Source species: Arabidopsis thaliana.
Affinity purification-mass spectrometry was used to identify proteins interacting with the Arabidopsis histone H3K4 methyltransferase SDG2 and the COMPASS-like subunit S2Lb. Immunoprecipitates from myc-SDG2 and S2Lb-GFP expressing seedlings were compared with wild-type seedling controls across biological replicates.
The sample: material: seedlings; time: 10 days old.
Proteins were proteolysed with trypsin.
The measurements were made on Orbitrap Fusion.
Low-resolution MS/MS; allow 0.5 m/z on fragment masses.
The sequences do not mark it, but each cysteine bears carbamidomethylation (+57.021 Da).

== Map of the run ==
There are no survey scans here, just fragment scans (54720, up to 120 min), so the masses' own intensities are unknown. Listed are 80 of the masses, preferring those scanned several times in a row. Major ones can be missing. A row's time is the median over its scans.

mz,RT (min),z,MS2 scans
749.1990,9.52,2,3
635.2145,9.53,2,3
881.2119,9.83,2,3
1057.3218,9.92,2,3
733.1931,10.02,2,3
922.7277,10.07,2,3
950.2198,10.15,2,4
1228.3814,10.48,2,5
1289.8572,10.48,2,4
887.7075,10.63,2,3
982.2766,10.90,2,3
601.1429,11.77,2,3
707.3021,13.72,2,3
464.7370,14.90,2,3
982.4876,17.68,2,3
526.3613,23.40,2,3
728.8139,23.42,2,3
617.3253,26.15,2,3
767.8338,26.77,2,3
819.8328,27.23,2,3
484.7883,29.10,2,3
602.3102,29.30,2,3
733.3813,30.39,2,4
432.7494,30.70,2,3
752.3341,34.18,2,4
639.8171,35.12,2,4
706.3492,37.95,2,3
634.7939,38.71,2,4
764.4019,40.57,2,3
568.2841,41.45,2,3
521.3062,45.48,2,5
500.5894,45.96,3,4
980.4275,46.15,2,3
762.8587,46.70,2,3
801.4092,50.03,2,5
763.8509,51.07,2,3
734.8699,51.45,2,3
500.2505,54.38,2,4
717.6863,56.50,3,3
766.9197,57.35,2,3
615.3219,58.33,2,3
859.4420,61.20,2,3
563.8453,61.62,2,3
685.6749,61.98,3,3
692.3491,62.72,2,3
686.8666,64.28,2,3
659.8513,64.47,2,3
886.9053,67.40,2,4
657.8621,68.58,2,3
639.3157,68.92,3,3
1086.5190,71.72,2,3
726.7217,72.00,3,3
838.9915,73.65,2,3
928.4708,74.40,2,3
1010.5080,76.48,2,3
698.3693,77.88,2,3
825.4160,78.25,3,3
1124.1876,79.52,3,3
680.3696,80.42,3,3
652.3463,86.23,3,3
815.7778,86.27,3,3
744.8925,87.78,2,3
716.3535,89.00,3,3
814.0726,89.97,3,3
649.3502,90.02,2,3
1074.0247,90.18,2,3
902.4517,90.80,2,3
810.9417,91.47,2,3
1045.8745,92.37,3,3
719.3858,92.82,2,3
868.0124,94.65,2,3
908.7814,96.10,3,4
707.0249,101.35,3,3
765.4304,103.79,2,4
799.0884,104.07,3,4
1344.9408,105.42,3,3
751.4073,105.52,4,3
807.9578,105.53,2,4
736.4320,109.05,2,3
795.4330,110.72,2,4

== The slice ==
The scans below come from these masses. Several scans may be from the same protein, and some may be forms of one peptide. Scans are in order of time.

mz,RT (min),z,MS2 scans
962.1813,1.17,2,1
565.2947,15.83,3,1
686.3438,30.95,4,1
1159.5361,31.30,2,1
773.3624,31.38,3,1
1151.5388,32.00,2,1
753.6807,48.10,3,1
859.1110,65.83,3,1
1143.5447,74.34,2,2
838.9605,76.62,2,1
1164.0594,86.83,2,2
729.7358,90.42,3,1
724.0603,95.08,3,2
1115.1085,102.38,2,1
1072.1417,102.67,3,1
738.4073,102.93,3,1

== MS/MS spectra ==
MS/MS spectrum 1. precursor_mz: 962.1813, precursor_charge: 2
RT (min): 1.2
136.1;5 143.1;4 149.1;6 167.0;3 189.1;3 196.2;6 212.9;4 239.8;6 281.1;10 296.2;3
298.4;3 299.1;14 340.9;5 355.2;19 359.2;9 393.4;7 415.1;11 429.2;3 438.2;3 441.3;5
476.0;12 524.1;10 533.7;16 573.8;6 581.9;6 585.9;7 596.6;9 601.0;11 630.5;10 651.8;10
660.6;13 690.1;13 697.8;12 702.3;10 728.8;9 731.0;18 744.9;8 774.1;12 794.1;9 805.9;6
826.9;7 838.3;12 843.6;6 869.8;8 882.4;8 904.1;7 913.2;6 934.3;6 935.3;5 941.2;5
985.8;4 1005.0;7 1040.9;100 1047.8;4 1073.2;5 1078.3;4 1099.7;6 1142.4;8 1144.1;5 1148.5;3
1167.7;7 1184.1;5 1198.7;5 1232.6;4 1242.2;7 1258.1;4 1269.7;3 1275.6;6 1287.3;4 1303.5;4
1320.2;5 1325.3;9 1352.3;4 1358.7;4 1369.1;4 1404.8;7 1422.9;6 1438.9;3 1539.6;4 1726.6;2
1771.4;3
Assigned peaks: no ion series assigned
Suggested sequence: no confident match

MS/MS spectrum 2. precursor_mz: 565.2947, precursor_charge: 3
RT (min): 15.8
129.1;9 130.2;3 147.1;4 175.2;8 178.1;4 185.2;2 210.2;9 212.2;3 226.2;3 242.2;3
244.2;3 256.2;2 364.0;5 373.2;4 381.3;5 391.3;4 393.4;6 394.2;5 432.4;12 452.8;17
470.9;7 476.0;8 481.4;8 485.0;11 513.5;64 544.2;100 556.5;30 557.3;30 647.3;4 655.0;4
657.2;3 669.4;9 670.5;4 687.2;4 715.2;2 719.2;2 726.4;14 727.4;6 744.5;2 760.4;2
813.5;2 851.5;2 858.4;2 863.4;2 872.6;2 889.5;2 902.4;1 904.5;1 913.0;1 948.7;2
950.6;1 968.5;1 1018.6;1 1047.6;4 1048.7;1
Assigned peaks: 175.2 [y1], 669.4 [y5], 726.4 [y6], 863.4 [y7], 432.4 [y7^2], 1047.6 [y9], 647.3 [b5], 744.5 [b6], 968.5 [b8], 485.0 [b8^2], 129.1 [a1], 476.0 [y8^2 or b8-18^2], 513.5 [b9^2 or y13^3], 670.5 [y5 iso1], 1048.7 [y9 iso1]
Suggested sequence: RM[Oxidation]NTKPSHGPIHFR [confident, 99%]
Source protein: Large ribosomal subunit protein uL13y (RPL13AB, Q9LRX8) (or a close relative)

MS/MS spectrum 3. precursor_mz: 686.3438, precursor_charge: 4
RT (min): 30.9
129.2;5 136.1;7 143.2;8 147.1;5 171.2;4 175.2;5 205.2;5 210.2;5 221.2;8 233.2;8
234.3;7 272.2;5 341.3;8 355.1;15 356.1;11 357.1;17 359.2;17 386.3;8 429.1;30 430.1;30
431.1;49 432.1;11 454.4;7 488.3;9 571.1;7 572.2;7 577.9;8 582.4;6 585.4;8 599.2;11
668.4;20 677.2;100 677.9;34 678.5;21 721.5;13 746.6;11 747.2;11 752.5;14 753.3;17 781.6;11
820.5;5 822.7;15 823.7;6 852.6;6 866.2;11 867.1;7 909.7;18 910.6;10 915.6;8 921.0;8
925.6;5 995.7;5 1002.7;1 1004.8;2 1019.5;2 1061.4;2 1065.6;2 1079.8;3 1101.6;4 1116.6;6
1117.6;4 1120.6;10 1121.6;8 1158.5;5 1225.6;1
Assigned peaks: 147.1 [y1], 386.3 [y4], 781.6 [y8], 852.6 [y9], 1065.6 [y12], 677.9 [y15^2], 721.5 [y16^2], 822.7 [y18^2], 909.7 [y20^2], 995.7 [y22^2], 1079.8 [y24^2], 752.5 [y25^3], 143.2 [b2], 488.3 [b5], 585.4 [b6], 753.3 [b8], 925.6 [b10], 129.2 [y1-18], 1120.6 [b25-18^2], 359.2 [a4], 866.2 [y19^2 or b19-18^2]
Suggested sequence: AAEDTPPATASSDSSSTTAAAAPAKVPAAK [confident, 99%]
Source protein: Photosystem I reaction center subunit IV B, chloroplastic (PSAE2, Q9S714)

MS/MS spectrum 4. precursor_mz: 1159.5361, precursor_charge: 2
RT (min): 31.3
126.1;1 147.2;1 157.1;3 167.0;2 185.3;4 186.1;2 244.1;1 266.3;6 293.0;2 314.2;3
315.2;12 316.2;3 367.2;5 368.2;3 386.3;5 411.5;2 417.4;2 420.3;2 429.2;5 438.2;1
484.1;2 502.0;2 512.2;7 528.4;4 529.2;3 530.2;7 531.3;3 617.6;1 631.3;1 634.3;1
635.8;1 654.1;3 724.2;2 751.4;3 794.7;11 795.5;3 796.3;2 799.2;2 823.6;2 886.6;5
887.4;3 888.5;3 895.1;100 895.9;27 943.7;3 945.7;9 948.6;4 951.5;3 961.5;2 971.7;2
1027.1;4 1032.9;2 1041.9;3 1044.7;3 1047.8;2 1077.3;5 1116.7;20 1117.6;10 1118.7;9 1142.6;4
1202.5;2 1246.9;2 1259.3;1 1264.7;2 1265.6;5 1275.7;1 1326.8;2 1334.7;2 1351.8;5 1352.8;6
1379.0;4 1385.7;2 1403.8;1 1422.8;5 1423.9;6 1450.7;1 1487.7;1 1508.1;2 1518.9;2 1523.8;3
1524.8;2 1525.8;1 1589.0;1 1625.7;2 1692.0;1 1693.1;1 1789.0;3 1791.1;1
Assigned peaks: 315.2 [y3], 386.3 [y4], 528.4 [y6], 888.5 [y10], 1264.7 [y14], 1422.8 [y16], 1523.8 [y17], 1789.0 [y20], 895.1 [y20^2], 945.7 [y21^2], 185.3 [b2], 314.2 [b3], 429.2 [b4], 530.2 [b5], 512.2 [b5-18], 157.1 [a2], 531.3 [b5 iso1], 1524.8 [y17 iso1]
Suggested sequence: [Acetyl]-AAEDTPPATASSDSSSTTAAAAPAK [fairly confident, 85%]
Source protein: Photosystem I reaction center subunit IV B, chloroplastic (PSAE2, Q9S714)

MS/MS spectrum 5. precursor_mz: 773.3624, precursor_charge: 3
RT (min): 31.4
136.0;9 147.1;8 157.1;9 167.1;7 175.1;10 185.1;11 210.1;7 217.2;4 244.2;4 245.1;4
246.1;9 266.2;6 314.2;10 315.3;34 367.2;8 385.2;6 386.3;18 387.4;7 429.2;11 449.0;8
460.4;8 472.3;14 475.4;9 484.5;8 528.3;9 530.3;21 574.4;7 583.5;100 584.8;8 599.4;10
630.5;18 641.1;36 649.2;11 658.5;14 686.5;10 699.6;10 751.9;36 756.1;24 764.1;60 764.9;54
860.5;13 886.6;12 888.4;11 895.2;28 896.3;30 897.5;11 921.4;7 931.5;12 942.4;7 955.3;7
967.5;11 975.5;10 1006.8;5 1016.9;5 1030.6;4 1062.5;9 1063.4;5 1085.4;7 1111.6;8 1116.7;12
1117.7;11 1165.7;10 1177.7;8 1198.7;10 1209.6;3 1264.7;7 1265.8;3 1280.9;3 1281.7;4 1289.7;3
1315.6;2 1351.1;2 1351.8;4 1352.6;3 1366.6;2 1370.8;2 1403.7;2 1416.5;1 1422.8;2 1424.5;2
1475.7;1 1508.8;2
The same neutral mass as scan 4, in a different charge state and at about the same time. Recurring here: that scan's b5, y3, y4, y6, y10, y14, y16 and y20^2.
Assigned peaks: 147.1 [y1], 315.3 [y3], 386.3 [y4], 528.3 [y6], 599.4 [y7], 888.4 [y10], 975.5 [y11], 1062.5 [y12], 1177.7 [y13], 1264.7 [y14], 1351.8 [y15], 1422.8 [y16], 895.2 [y20^2], 185.1 [b2], 314.2 [b3], 429.2 [b4], 530.3 [b5], 967.5 [b10], 484.5 [b10^2], 860.5 [b18^2], 931.5 [b20^2], 167.1 [b2-18], 157.1 [a2], 896.3 [b19^2 or b9], 1063.4 [y12 iso1], 1265.8 [y14 iso1]
Suggested sequence: [Acetyl]-AAEDTPPATASSDSSSTTAAAAPAK [fairly confident, 85%]
Source protein: Photosystem I reaction center subunit IV B, chloroplastic (PSAE2, Q9S714)

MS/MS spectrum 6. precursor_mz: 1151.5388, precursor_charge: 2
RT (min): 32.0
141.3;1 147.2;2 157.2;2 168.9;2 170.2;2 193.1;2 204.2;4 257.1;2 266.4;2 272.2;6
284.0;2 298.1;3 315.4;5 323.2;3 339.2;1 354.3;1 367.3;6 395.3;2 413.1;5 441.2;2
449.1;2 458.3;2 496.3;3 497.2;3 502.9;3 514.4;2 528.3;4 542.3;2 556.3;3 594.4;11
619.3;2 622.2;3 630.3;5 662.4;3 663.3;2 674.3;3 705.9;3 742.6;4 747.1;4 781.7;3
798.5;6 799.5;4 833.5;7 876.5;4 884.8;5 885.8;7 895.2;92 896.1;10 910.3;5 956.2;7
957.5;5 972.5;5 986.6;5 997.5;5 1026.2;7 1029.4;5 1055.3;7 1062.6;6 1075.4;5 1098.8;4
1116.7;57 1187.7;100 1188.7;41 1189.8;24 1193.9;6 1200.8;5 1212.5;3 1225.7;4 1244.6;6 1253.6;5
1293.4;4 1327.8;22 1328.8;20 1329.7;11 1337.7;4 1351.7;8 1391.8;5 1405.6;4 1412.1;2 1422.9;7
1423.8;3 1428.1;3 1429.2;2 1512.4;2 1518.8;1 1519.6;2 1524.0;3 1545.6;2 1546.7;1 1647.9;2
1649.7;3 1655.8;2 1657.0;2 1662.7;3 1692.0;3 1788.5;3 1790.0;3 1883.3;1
Relative to scan 4, the neutral mass is about 15.99 Da lighter. The peaks in common include that scan's y3, y6, y16, y17 and y20^2. Moved by the same mass: that scan's b5 to 514.4.
Assigned peaks: 147.2 [y1], 315.4 [y3], 528.3 [y6], 1062.6 [y12], 1351.7 [y15], 1422.9 [y16], 1524.0 [y17], 1692.0 [y19], 895.2 [y20^2], 514.4 [b5], 1327.8 [b14], 395.3 [b4-18], 496.3 [b5-18], 594.4 [b6-17], 141.3 [a2], 1328.8 [b14 iso1], 1423.8 [y16 iso1]
Suggested sequence: [Delta:H(2)C(2)]-AAEDTPPATASSDSSSTTAAAAPAK [tentative, 60%]
Source protein: Photosystem I reaction center subunit IV B, chloroplastic (PSAE2, Q9S714), if the peptide is right

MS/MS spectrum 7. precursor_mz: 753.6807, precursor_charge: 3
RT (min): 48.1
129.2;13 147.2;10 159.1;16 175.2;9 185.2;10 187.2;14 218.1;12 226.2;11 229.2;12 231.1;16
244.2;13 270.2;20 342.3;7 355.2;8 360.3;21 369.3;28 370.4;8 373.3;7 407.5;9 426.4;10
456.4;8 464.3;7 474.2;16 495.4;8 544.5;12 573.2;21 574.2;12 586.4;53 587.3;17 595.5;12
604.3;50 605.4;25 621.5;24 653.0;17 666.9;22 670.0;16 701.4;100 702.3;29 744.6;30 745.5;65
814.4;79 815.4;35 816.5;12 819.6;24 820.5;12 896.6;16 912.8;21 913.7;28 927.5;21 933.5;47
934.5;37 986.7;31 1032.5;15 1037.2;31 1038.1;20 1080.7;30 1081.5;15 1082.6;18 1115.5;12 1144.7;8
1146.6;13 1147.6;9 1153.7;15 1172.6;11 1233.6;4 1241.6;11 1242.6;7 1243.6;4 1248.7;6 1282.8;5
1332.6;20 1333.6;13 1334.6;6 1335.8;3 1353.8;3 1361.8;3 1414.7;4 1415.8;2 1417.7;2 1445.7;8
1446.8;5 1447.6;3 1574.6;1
Assigned peaks: 175.2 [y1], 369.3 [y3], 185.2 [y3^2], 586.4 [y5], 701.4 [y6], 814.4 [y7], 927.5 [y8], 544.5 [y9^2], 1144.7 [y10], 1414.7 [y14], 912.8 [y18^2], 986.7 [y19^2], 1037.2 [y20^2], 1080.7 [y21^2], 187.2 [b2], 621.5 [b6], 1115.5 [b12], 1172.6 [b13], 1332.6 [b14], 666.9 [b14^2], 1445.7 [b15], 270.2 [b3-18], 370.4 [y3 iso1], 587.3 [y5 iso1], 702.3 [y6 iso1], 815.4 [y7 iso1], 1333.6 [b14 iso1], 1415.8 [y14 iso1], 1446.8 [b15 iso1]
Suggested sequence: VSTFGESHGGGVGCIIDGCPPR [confident, 99%]
Source protein: Chorismate synthase, chloroplastic (EMB1144, P57720)

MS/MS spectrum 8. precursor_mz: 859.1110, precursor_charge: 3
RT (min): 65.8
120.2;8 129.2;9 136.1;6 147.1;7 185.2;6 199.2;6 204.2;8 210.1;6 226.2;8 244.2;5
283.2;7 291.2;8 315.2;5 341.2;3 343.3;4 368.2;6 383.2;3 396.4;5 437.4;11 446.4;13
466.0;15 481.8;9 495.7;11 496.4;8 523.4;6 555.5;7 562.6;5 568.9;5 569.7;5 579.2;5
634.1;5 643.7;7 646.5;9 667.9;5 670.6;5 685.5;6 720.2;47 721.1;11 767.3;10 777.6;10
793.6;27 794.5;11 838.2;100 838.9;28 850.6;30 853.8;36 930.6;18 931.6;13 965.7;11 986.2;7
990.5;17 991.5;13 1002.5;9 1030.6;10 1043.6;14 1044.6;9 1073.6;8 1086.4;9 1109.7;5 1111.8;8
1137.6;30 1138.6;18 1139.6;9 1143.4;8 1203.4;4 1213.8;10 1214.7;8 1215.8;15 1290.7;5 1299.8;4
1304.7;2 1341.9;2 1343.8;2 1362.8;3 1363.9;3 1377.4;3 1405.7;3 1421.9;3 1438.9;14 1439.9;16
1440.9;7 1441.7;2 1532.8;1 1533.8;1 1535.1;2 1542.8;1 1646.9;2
Assigned peaks: 147.1 [y1], 204.2 [y2], 291.2 [y3], 646.5 [y6], 930.6 [y8], 466.0 [y8^2], 1043.6 [y9], 1213.8 [y11], 1438.9 [y13], 720.2 [y13^2], 446.4 [b8^2], 990.5 [b9], 495.7 [b9^2], 1137.6 [b10], 1362.8 [b12], 1532.8 [b14], 767.3 [b14^2], 965.7 [b17^2], 1086.4 [b19^2], 1143.4 [b20^2], 129.2 [y1-18], 1421.9 [y13-17], 437.4 [b8-18^2], 793.6 [y14^2 or y7], 120.2 [imm. F], 931.6 [y8 iso1], 991.5 [b9 iso1], 1044.6 [y9 iso1], 1138.6 [b10 iso1], 1214.7 [y11 iso1], 1363.9 [b12 iso1], 1533.8 [b14 iso1]
Suggested sequence: TLNRGDSM[Oxidation]VFPQGLLHFQLNSGK [confident, 99%]
Source protein: Germin-like protein subfamily 3 member 3 (GER3, P94072)

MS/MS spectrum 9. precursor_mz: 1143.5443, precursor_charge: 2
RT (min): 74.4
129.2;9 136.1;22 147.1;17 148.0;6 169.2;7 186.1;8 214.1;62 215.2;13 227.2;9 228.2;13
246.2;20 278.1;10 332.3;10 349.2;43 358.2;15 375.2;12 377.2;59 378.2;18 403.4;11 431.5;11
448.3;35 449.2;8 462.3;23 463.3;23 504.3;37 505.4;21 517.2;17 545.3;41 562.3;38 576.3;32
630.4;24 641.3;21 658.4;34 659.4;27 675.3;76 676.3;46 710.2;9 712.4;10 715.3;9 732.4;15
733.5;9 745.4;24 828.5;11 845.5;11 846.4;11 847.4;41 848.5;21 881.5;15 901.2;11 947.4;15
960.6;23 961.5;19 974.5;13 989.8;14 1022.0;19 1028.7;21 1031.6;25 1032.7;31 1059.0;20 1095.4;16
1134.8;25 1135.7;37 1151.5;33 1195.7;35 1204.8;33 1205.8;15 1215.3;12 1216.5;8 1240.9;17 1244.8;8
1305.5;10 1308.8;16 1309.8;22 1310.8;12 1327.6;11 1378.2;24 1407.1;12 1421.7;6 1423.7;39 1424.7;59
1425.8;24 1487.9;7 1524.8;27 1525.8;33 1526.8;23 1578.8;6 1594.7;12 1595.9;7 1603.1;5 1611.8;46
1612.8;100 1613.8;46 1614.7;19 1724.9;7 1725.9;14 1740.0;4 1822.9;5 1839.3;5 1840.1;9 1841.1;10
Assigned peaks: 147.1 [y1], 246.2 [y2], 375.2 [y3], 504.3 [y4], 732.4 [y6], 847.4 [y7], 960.6 [y8], 1031.6 [y9], 1308.8 [y11], 1423.7 [y12], 712.4 [y12^2], 1524.8 [y13], 1611.8 [y14], 1724.9 [y15], 214.1 [b2], 377.2 [b3], 448.3 [b4], 562.3 [b5], 675.3 [b6], 129.2 [y1-18], 228.2 [y2-18], 358.2 [y3-17], 715.3 [y6-17], 1594.7 [y14-17], 545.3 [b5-17], 658.4 [b6-17], 745.4 [b7-17], 845.5 [b8-18], 1421.7 [b13-18], 186.1 [a2], 349.2 [a3], 1134.8 [precursor-18^2], 136.1 [imm. Y], 378.2 [b3 iso1], 449.2 [b4 iso1], 848.5 [y7 iso1], 1595.9 [y14-17 iso1]
Suggested sequence: VNYANISTN[Deamidated]NYALDEVEEVK [tentative, 50%] / VNYANISTNN[Deamidated]YALDEVEEVK [doubtful, 20%]
Source protein: Photosystem I reaction center subunit IV B, chloroplastic (PSAE2, Q9S714), if the peptide is right

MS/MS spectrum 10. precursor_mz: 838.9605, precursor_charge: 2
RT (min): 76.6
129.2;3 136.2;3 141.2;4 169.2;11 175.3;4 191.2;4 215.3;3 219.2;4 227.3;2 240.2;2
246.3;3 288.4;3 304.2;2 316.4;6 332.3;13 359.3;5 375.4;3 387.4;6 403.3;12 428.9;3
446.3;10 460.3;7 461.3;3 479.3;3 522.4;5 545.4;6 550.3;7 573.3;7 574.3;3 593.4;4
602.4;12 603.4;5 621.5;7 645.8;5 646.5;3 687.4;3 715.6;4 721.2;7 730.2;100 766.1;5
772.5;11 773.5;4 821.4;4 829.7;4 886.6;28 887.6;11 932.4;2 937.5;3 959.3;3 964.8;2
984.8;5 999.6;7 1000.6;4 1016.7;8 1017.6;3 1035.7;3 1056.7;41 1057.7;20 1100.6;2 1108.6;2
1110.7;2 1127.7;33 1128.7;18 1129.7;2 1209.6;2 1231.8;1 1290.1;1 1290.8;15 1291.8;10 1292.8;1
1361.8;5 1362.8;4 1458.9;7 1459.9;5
Assigned peaks: 175.3 [y1], 246.3 [y2], 446.3 [y4], 545.4 [y5], 602.4 [y6], 715.6 [y7], 772.5 [y8], 886.6 [y9], 999.6 [y10], 1056.7 [y11], 1127.7 [y12], 1290.8 [y13], 1361.8 [y14], 1458.9 [y15], 730.2 [y15^2], 219.2 [b2], 316.4 [b3], 550.3 [b5], 621.5 [b6], 1231.8 [b13], 1110.7 [y12-17], 191.2 [a2], 288.4 [a3], 522.4 [a5], 593.4 [a6], 136.2 [imm. Y], 887.6 [y9 iso1], 1000.6 [y10 iso1], 1057.7 [y11 iso1], 1128.7 [y12 iso1], 1291.8 [y13 iso1], 1362.8 [y14 iso1], 1459.9 [y15 iso1]
Suggested sequence: FAPAYAGINGLGVSLAR [confident, 99%]
Source protein: Germin-like protein subfamily 3 member 3 (GER3, P94072)

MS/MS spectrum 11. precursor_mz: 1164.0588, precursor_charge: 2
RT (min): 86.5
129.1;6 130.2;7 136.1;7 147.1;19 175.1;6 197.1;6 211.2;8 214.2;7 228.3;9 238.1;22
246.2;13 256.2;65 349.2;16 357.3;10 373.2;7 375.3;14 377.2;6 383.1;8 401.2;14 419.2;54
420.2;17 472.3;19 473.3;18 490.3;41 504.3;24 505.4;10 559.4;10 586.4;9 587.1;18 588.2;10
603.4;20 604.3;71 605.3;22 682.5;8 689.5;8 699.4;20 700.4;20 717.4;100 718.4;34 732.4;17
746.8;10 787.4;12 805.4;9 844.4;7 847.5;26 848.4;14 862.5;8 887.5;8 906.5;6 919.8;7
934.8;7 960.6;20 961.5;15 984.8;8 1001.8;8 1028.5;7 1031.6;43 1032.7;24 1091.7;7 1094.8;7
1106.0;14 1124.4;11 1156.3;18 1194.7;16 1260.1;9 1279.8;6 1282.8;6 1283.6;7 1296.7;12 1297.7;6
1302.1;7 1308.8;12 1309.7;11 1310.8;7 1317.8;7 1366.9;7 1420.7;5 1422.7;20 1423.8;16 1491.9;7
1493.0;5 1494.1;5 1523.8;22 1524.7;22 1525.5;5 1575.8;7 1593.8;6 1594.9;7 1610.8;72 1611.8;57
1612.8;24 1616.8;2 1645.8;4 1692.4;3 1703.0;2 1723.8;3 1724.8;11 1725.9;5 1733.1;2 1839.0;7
Assigned peaks: 147.1 [y1], 246.2 [y2], 375.3 [y3], 504.3 [y4], 603.4 [y5], 732.4 [y6], 847.5 [y7], 960.6 [y8], 1031.6 [y9], 1194.7 [y10], 1308.8 [y11], 1422.7 [y12], 1523.8 [y13], 1610.8 [y14], 1723.8 [y15], 862.5 [y15^2], 256.2 [b2], 419.2 [b3], 490.3 [b4], 604.3 [b5], 717.4 [b6], 1296.7 [b11], 1724.8 [b15], 129.1 [y1-18], 130.2 [y1-17], 357.3 [y3-18], 1593.8 [y14-17], 238.1 [b2-18], 401.2 [b3-18], 472.3 [b4-18], 699.4 [b6-18], 787.4 [b7-17], 887.5 [b8-18], 689.5 [a6], 228.3 [a2 or y2-18], 586.4 [y5-17 or b5-18], 136.1 [imm. Y], 420.2 [b3 iso1], 505.4 [y4 iso1], 605.3 [b5 iso1], 718.4 [b6 iso1], 848.4 [y7 iso1], 961.5 [y8 iso1], 1032.7 [y9 iso1], 1297.7 [b11 iso1], 1309.7 [y11 iso1], 1423.8 [y12 iso1], 1524.7 [y13 iso1], 1594.9 [y14-17 iso1], 1611.8 [y14 iso1], 1725.9 [b15 iso1]
Suggested sequence: [Acetyl]-VNYANISTNNYALDEVEEVK [leaning, 65%]
Source protein: Photosystem I reaction center subunit IV B, chloroplastic (PSAE2, Q9S714), if the peptide is right

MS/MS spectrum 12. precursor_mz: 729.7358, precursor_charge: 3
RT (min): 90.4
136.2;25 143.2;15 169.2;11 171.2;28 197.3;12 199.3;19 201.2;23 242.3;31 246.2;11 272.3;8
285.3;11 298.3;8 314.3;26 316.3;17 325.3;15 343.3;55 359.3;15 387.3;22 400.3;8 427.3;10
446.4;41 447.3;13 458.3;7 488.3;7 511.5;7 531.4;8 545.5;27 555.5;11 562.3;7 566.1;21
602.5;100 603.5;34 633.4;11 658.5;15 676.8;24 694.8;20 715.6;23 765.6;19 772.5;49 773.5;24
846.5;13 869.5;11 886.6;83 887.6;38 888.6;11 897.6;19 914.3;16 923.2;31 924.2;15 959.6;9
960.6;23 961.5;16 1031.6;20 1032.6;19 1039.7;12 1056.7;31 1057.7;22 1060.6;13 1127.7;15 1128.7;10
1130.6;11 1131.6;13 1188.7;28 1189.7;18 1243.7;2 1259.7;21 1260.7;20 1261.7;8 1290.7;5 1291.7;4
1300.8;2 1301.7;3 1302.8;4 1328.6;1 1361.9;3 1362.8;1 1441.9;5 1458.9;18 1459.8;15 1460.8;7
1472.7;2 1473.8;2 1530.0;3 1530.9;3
Against scan 10, the neutral mass is about 510.28 Da heavier. Recurring here: scan 10's y7, y8, y9, y11, y12, y13, y14 and y15. Moved by the same mass: that scan's b5 to 1060.6 (b11 here), b6 to 1131.6 (b12 here).
Assigned peaks: 246.2 [y2], 359.3 [y3], 446.4 [y4], 545.5 [y5], 602.5 [y6], 715.6 [y7], 772.5 [y8], 886.6 [y9], 1056.7 [y11], 1127.7 [y12], 1290.7 [y13], 1361.9 [y14], 1458.9 [y15], 1530.0 [y16], 765.6 [y16^2], 923.2 [y19^2], 143.2 [b2], 242.3 [b3], 343.3 [b4], 511.5 [b6], 658.5 [b7], 897.6 [b10], 1060.6 [b11], 1131.6 [b12], 1188.7 [b13], 1301.7 [b14], 1472.7 [b16], 1039.7 [y11-17], 555.5 [y12-18^2], 1441.9 [y15-17], 325.3 [b4-18], 869.5 [y9-17 or a10], 136.2 [imm. Y], 447.3 [y4 iso1], 603.5 [y6 iso1], 773.5 [y8 iso1], 887.6 [y9 iso1], 1057.7 [y11 iso1], 1128.7 [y12 iso1], 1189.7 [b13 iso1], 1291.7 [y13 iso1], 1362.8 [y14 iso1], 1459.8 [y15 iso1], 1473.8 [b16 iso1], 1530.9 [y16 iso1]
Suggested sequence: AAVTPAFAPAYAGINGLGVSLAR [confident, 99%]
Source protein: Germin-like protein subfamily 3 member 3 (GER3, P94072)

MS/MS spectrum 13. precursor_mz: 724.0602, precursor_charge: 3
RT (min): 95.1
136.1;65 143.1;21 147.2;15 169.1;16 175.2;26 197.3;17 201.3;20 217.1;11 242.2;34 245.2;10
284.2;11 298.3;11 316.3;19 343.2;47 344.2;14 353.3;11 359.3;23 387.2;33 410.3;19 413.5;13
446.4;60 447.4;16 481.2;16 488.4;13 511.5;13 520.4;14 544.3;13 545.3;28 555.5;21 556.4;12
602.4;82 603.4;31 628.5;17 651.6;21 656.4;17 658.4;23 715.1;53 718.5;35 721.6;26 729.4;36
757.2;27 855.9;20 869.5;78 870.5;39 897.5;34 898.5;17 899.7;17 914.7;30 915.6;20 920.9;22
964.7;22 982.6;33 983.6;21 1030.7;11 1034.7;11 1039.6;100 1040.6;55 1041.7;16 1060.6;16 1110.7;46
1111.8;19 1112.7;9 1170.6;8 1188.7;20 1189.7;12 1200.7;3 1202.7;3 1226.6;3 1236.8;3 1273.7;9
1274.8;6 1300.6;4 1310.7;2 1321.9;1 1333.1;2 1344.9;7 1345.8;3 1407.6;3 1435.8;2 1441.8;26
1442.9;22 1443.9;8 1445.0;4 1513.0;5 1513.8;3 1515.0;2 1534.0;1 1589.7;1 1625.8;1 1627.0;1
Against scan 12, this peptide measures about 17.03 Da lighter. The peaks in common include scan 12's b4, b7, b11, b13, y3, y4, y5 and y6. Shifted by that mass: scan 12's y9 to 869.5, y11 to 1039.6, y12 to 1110.7, y13 to 1273.7, y14 to 1344.9.
Assigned peaks: 175.2 [y1], 359.3 [y3], 446.4 [y4], 545.3 [y5], 602.4 [y6], 387.2 [y8^2], 869.5 [y9], 982.6 [y10], 1039.6 [y11], 520.4 [y11^2], 1110.7 [y12], 1273.7 [y13], 1344.9 [y14], 1441.8 [y15], 721.6 [y15^2], 1513.0 [y16], 757.2 [y16^2], 914.7 [y19^2], 143.1 [b2], 242.2 [b3], 343.2 [b4], 658.4 [b7], 729.4 [b8], 1060.6 [b11], 1188.7 [b13], 651.6 [b14^2], 1625.8 [b18], 628.5 [y13-18^2], 1170.6 [b13-18], 897.5 [b10 or b20-18^2], 136.1 [imm. Y], 447.4 [y4 iso1], 603.4 [y6 iso1], 870.5 [y9 iso1], 983.6 [y10 iso1], 1040.6 [y11 iso1], 1111.8 [y12 iso1], 1189.7 [b13 iso1], 1274.8 [y13 iso1], 1345.8 [y14 iso1], 1442.9 [y15 iso1], 1513.8 [y16 iso1], 1627.0 [b18 iso1]
Suggested sequence: AAVTPAFAPAYAGIN[Ammonia-loss]GLGVSLAR [leaning, 75%]
Source protein: Germin-like protein subfamily 3 member 3 (GER3, P94072), if the peptide is right

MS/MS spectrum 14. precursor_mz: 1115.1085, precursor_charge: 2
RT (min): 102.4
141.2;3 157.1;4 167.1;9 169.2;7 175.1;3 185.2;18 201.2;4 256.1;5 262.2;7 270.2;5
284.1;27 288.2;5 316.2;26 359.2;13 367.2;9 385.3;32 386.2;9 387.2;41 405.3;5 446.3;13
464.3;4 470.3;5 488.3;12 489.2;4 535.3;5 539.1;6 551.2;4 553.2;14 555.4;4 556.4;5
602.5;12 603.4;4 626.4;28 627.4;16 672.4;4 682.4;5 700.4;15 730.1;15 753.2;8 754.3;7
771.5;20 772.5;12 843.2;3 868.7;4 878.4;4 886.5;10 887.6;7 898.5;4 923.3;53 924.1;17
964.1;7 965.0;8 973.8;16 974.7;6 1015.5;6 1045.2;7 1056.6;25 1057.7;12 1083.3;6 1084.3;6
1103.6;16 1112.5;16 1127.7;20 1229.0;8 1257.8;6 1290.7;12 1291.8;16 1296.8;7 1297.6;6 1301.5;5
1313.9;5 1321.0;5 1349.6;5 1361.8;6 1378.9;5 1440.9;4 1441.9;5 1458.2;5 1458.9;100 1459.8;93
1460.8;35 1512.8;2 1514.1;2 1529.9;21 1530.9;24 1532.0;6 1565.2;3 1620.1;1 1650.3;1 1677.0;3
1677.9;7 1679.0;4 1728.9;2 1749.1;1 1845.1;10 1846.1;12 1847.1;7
Relative to scan 12, the neutral mass is about 42.02 Da heavier. Shared peaks include that scan's y9, y11, y12, y13, y14, y15, y16 and y19^2. Shifted by that mass: scan 12's b2 to 185.2, b3 to 284.1, b4 to 385.3, b6 to 553.2, b7 to 700.4.
Assigned peaks: 175.1 [y1], 359.2 [y3], 446.3 [y4], 602.5 [y6], 772.5 [y8], 886.5 [y9], 1056.6 [y11], 1127.7 [y12], 1290.7 [y13], 1361.8 [y14], 1458.9 [y15], 730.1 [y15^2], 1529.9 [y16], 1677.0 [y17], 1845.1 [y19], 923.3 [y19^2], 973.8 [y20^2], 185.2 [b2], 284.1 [b3], 385.3 [b4], 553.2 [b6], 700.4 [b7], 771.5 [b8], 555.4 [y12-18^2], 1440.9 [y15-18], 1441.9 [y15-17], 1512.8 [y16-17], 167.1 [b2-18], 367.2 [b4-18], 464.3 [b5-18], 535.3 [b6-18], 682.4 [b7-18], 256.1 [a3], 386.2 [b4 iso1], 603.4 [y6 iso1], 887.6 [y9 iso1], 1057.7 [y11 iso1], 1459.8 [y15 iso1], 1530.9 [y16 iso1], 1846.1 [y19 iso1]
Suggested sequence: [Acetyl]-AAVTPAFAPAYAGINGLGVSLAR [leaning, 80%]
Source protein: Germin-like protein subfamily 3 member 3 (GER3, P94072), if the peptide is right

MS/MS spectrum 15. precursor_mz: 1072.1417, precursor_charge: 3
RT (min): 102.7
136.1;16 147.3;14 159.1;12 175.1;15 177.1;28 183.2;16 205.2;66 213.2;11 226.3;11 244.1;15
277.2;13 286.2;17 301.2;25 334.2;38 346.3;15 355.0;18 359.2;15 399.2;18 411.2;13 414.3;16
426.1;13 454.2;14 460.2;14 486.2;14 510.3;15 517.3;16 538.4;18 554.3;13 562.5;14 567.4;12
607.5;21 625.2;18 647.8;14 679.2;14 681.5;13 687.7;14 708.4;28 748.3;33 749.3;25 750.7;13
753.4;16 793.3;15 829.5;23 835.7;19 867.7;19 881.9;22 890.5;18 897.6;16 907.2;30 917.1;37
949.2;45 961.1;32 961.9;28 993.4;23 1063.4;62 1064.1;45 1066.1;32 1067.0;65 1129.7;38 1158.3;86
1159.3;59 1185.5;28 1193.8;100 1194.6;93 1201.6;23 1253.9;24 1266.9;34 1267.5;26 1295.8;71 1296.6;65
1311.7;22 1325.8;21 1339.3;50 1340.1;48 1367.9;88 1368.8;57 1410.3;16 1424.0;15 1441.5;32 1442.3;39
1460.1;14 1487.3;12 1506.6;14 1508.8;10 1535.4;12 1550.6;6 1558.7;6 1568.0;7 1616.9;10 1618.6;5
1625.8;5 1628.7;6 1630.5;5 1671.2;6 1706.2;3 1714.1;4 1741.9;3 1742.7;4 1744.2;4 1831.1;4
Assigned peaks: 175.1 [y1], 1625.8 [y13], 949.2 [y16^2], 1129.7 [y19^2], 753.4 [y19^3], 1158.3 [y20^2], 1193.8 [y21^2], 1266.9 [y22^2], 1295.8 [y23^2], 1339.3 [y24^2], 1367.9 [y25^2], 1441.5 [y26^2], 961.1 [y26^3], 205.2 [b2], 334.2 [b3], 538.4 [b5], 625.2 [b6], 829.5 [b8], 177.1 [a2], 346.3 [y3 or y6^2], 1066.1 [precursor-18^3], 136.1 [imm. Y]
Suggested sequence: GFEFGSGFAGTFLTGLEHNDEFYTDENGR [confident, 98%]
Source protein: Chorismate synthase, chloroplastic (EMB1144, P57720)

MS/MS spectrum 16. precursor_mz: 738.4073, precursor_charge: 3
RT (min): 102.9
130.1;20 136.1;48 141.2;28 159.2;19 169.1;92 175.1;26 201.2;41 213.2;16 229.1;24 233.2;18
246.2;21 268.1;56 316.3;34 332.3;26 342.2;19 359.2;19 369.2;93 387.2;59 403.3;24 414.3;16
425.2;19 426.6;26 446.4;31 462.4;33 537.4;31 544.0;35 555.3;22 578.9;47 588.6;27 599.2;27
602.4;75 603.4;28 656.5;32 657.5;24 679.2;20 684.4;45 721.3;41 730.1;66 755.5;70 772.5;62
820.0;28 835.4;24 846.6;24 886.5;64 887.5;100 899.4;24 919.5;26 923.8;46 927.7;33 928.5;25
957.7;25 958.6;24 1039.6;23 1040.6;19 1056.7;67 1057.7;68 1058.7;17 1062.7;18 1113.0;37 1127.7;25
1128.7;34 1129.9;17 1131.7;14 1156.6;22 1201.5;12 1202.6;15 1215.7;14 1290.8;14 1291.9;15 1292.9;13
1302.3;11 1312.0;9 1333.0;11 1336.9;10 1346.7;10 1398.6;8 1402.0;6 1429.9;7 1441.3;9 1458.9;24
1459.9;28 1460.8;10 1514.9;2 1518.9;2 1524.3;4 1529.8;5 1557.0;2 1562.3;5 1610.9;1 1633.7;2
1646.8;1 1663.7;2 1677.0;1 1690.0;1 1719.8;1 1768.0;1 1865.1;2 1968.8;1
Against scan 12, the neutral mass is about 26.01 Da heavier. Shared peaks include that scan's y6, y8, y9, y11, y12, y13, y15 and y16. Shifted by that mass: that scan's b2 to 169.1, b3 to 268.1, b4 to 369.2, b6 to 537.4, b7 to 684.4.
Assigned peaks: 175.1 [y1], 246.2 [y2], 359.2 [y3], 446.4 [y4], 602.4 [y6], 772.5 [y8], 886.5 [y9], 1056.7 [y11], 1127.7 [y12], 1290.8 [y13], 1458.9 [y15], 730.1 [y15^2], 1529.8 [y16], 1677.0 [y17], 169.1 [b2], 268.1 [b3], 369.2 [b4], 537.4 [b6], 684.4 [b7], 755.5 [b8], 462.4 [b10^2], 544.0 [b11^2], 721.3 [b15^2], 1768.0 [b19], 229.1 [y2-17], 342.2 [y3-17], 1039.6 [y11-17], 555.3 [y12-18^2], 141.2 [a2], 656.5 [a7], 136.1 [imm. Y], 603.4 [y6 iso1], 1040.6 [y11-17 iso1]
Suggested sequence: [Delta:H(2)C(2)]-AAVTPAFAPAYAGINGLGVSLAR [fairly confident, 90%]
Source protein: Germin-like protein subfamily 3 member 3 (GER3, P94072)

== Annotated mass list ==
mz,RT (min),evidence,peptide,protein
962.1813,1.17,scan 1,no label,-
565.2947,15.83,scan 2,RM[Oxidation]NTKPSHGPIHFR,RPL13AB (or a close relative)
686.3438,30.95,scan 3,AAEDTPPATASSDSSSTTAAAAPAKVPAAK,PSAE2
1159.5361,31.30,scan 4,[Acetyl]-AAEDTPPATASSDSSSTTAAAAPAK,PSAE2
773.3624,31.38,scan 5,[Acetyl]-AAEDTPPATASSDSSSTTAAAAPAK,PSAE2
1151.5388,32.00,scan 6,[Delta:H(2)C(2)]-AAEDTPPATASSDSSSTTAAAAPAK (uncertain),"PSAE2, if the peptide is right"
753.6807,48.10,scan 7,VSTFGESHGGGVGCIIDGCPPR,EMB1144
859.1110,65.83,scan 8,TLNRGDSM[Oxidation]VFPQGLLHFQLNSGK,GER3
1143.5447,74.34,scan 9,VNYANISTN[Deamidated]NYALDEVEEVK (uncertain),"PSAE2, if the peptide is right"
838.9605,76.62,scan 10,FAPAYAGINGLGVSLAR,GER3
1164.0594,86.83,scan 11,[Acetyl]-VNYANISTNNYALDEVEEVK (uncertain),"PSAE2, if the peptide is right"
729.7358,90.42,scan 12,AAVTPAFAPAYAGINGLGVSLAR,GER3
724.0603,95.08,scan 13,AAVTPAFAPAYAGIN[Ammonia-loss]GLGVSLAR (uncertain),"GER3, if the peptide is right"
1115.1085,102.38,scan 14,[Acetyl]-AAVTPAFAPAYAGINGLGVSLAR (uncertain),"GER3, if the peptide is right"
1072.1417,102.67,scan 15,GFEFGSGFAGTFLTGLEHNDEFYTDENGR,EMB1144
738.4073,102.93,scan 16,[Delta:H(2)C(2)]-AAVTPAFAPAYAGINGLGVSLAR,GER3

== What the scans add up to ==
- Scans 3, 4 and 5: 2 peptides of Photosystem I reaction center subunit IV B, chloroplastic (PSAE2, Q9S714). These scans cover residues 47-76 of its 145 residues. Scans 6, 9 and 11 may belong here too.
- Scans 7 and 15: 2 peptides of Chorismate synthase, chloroplastic (EMB1144, P57720). These scans cover residues 61-82 and 298-326 of its 436 residues.
- Scans 8, 10, 12 and 16: 3 peptides of Germin-like protein subfamily 3 member 3 (GER3, P94072). These scans cover residues 69-91 and 134-156 of its 211 residues. Scans 13 and 14 may belong here too.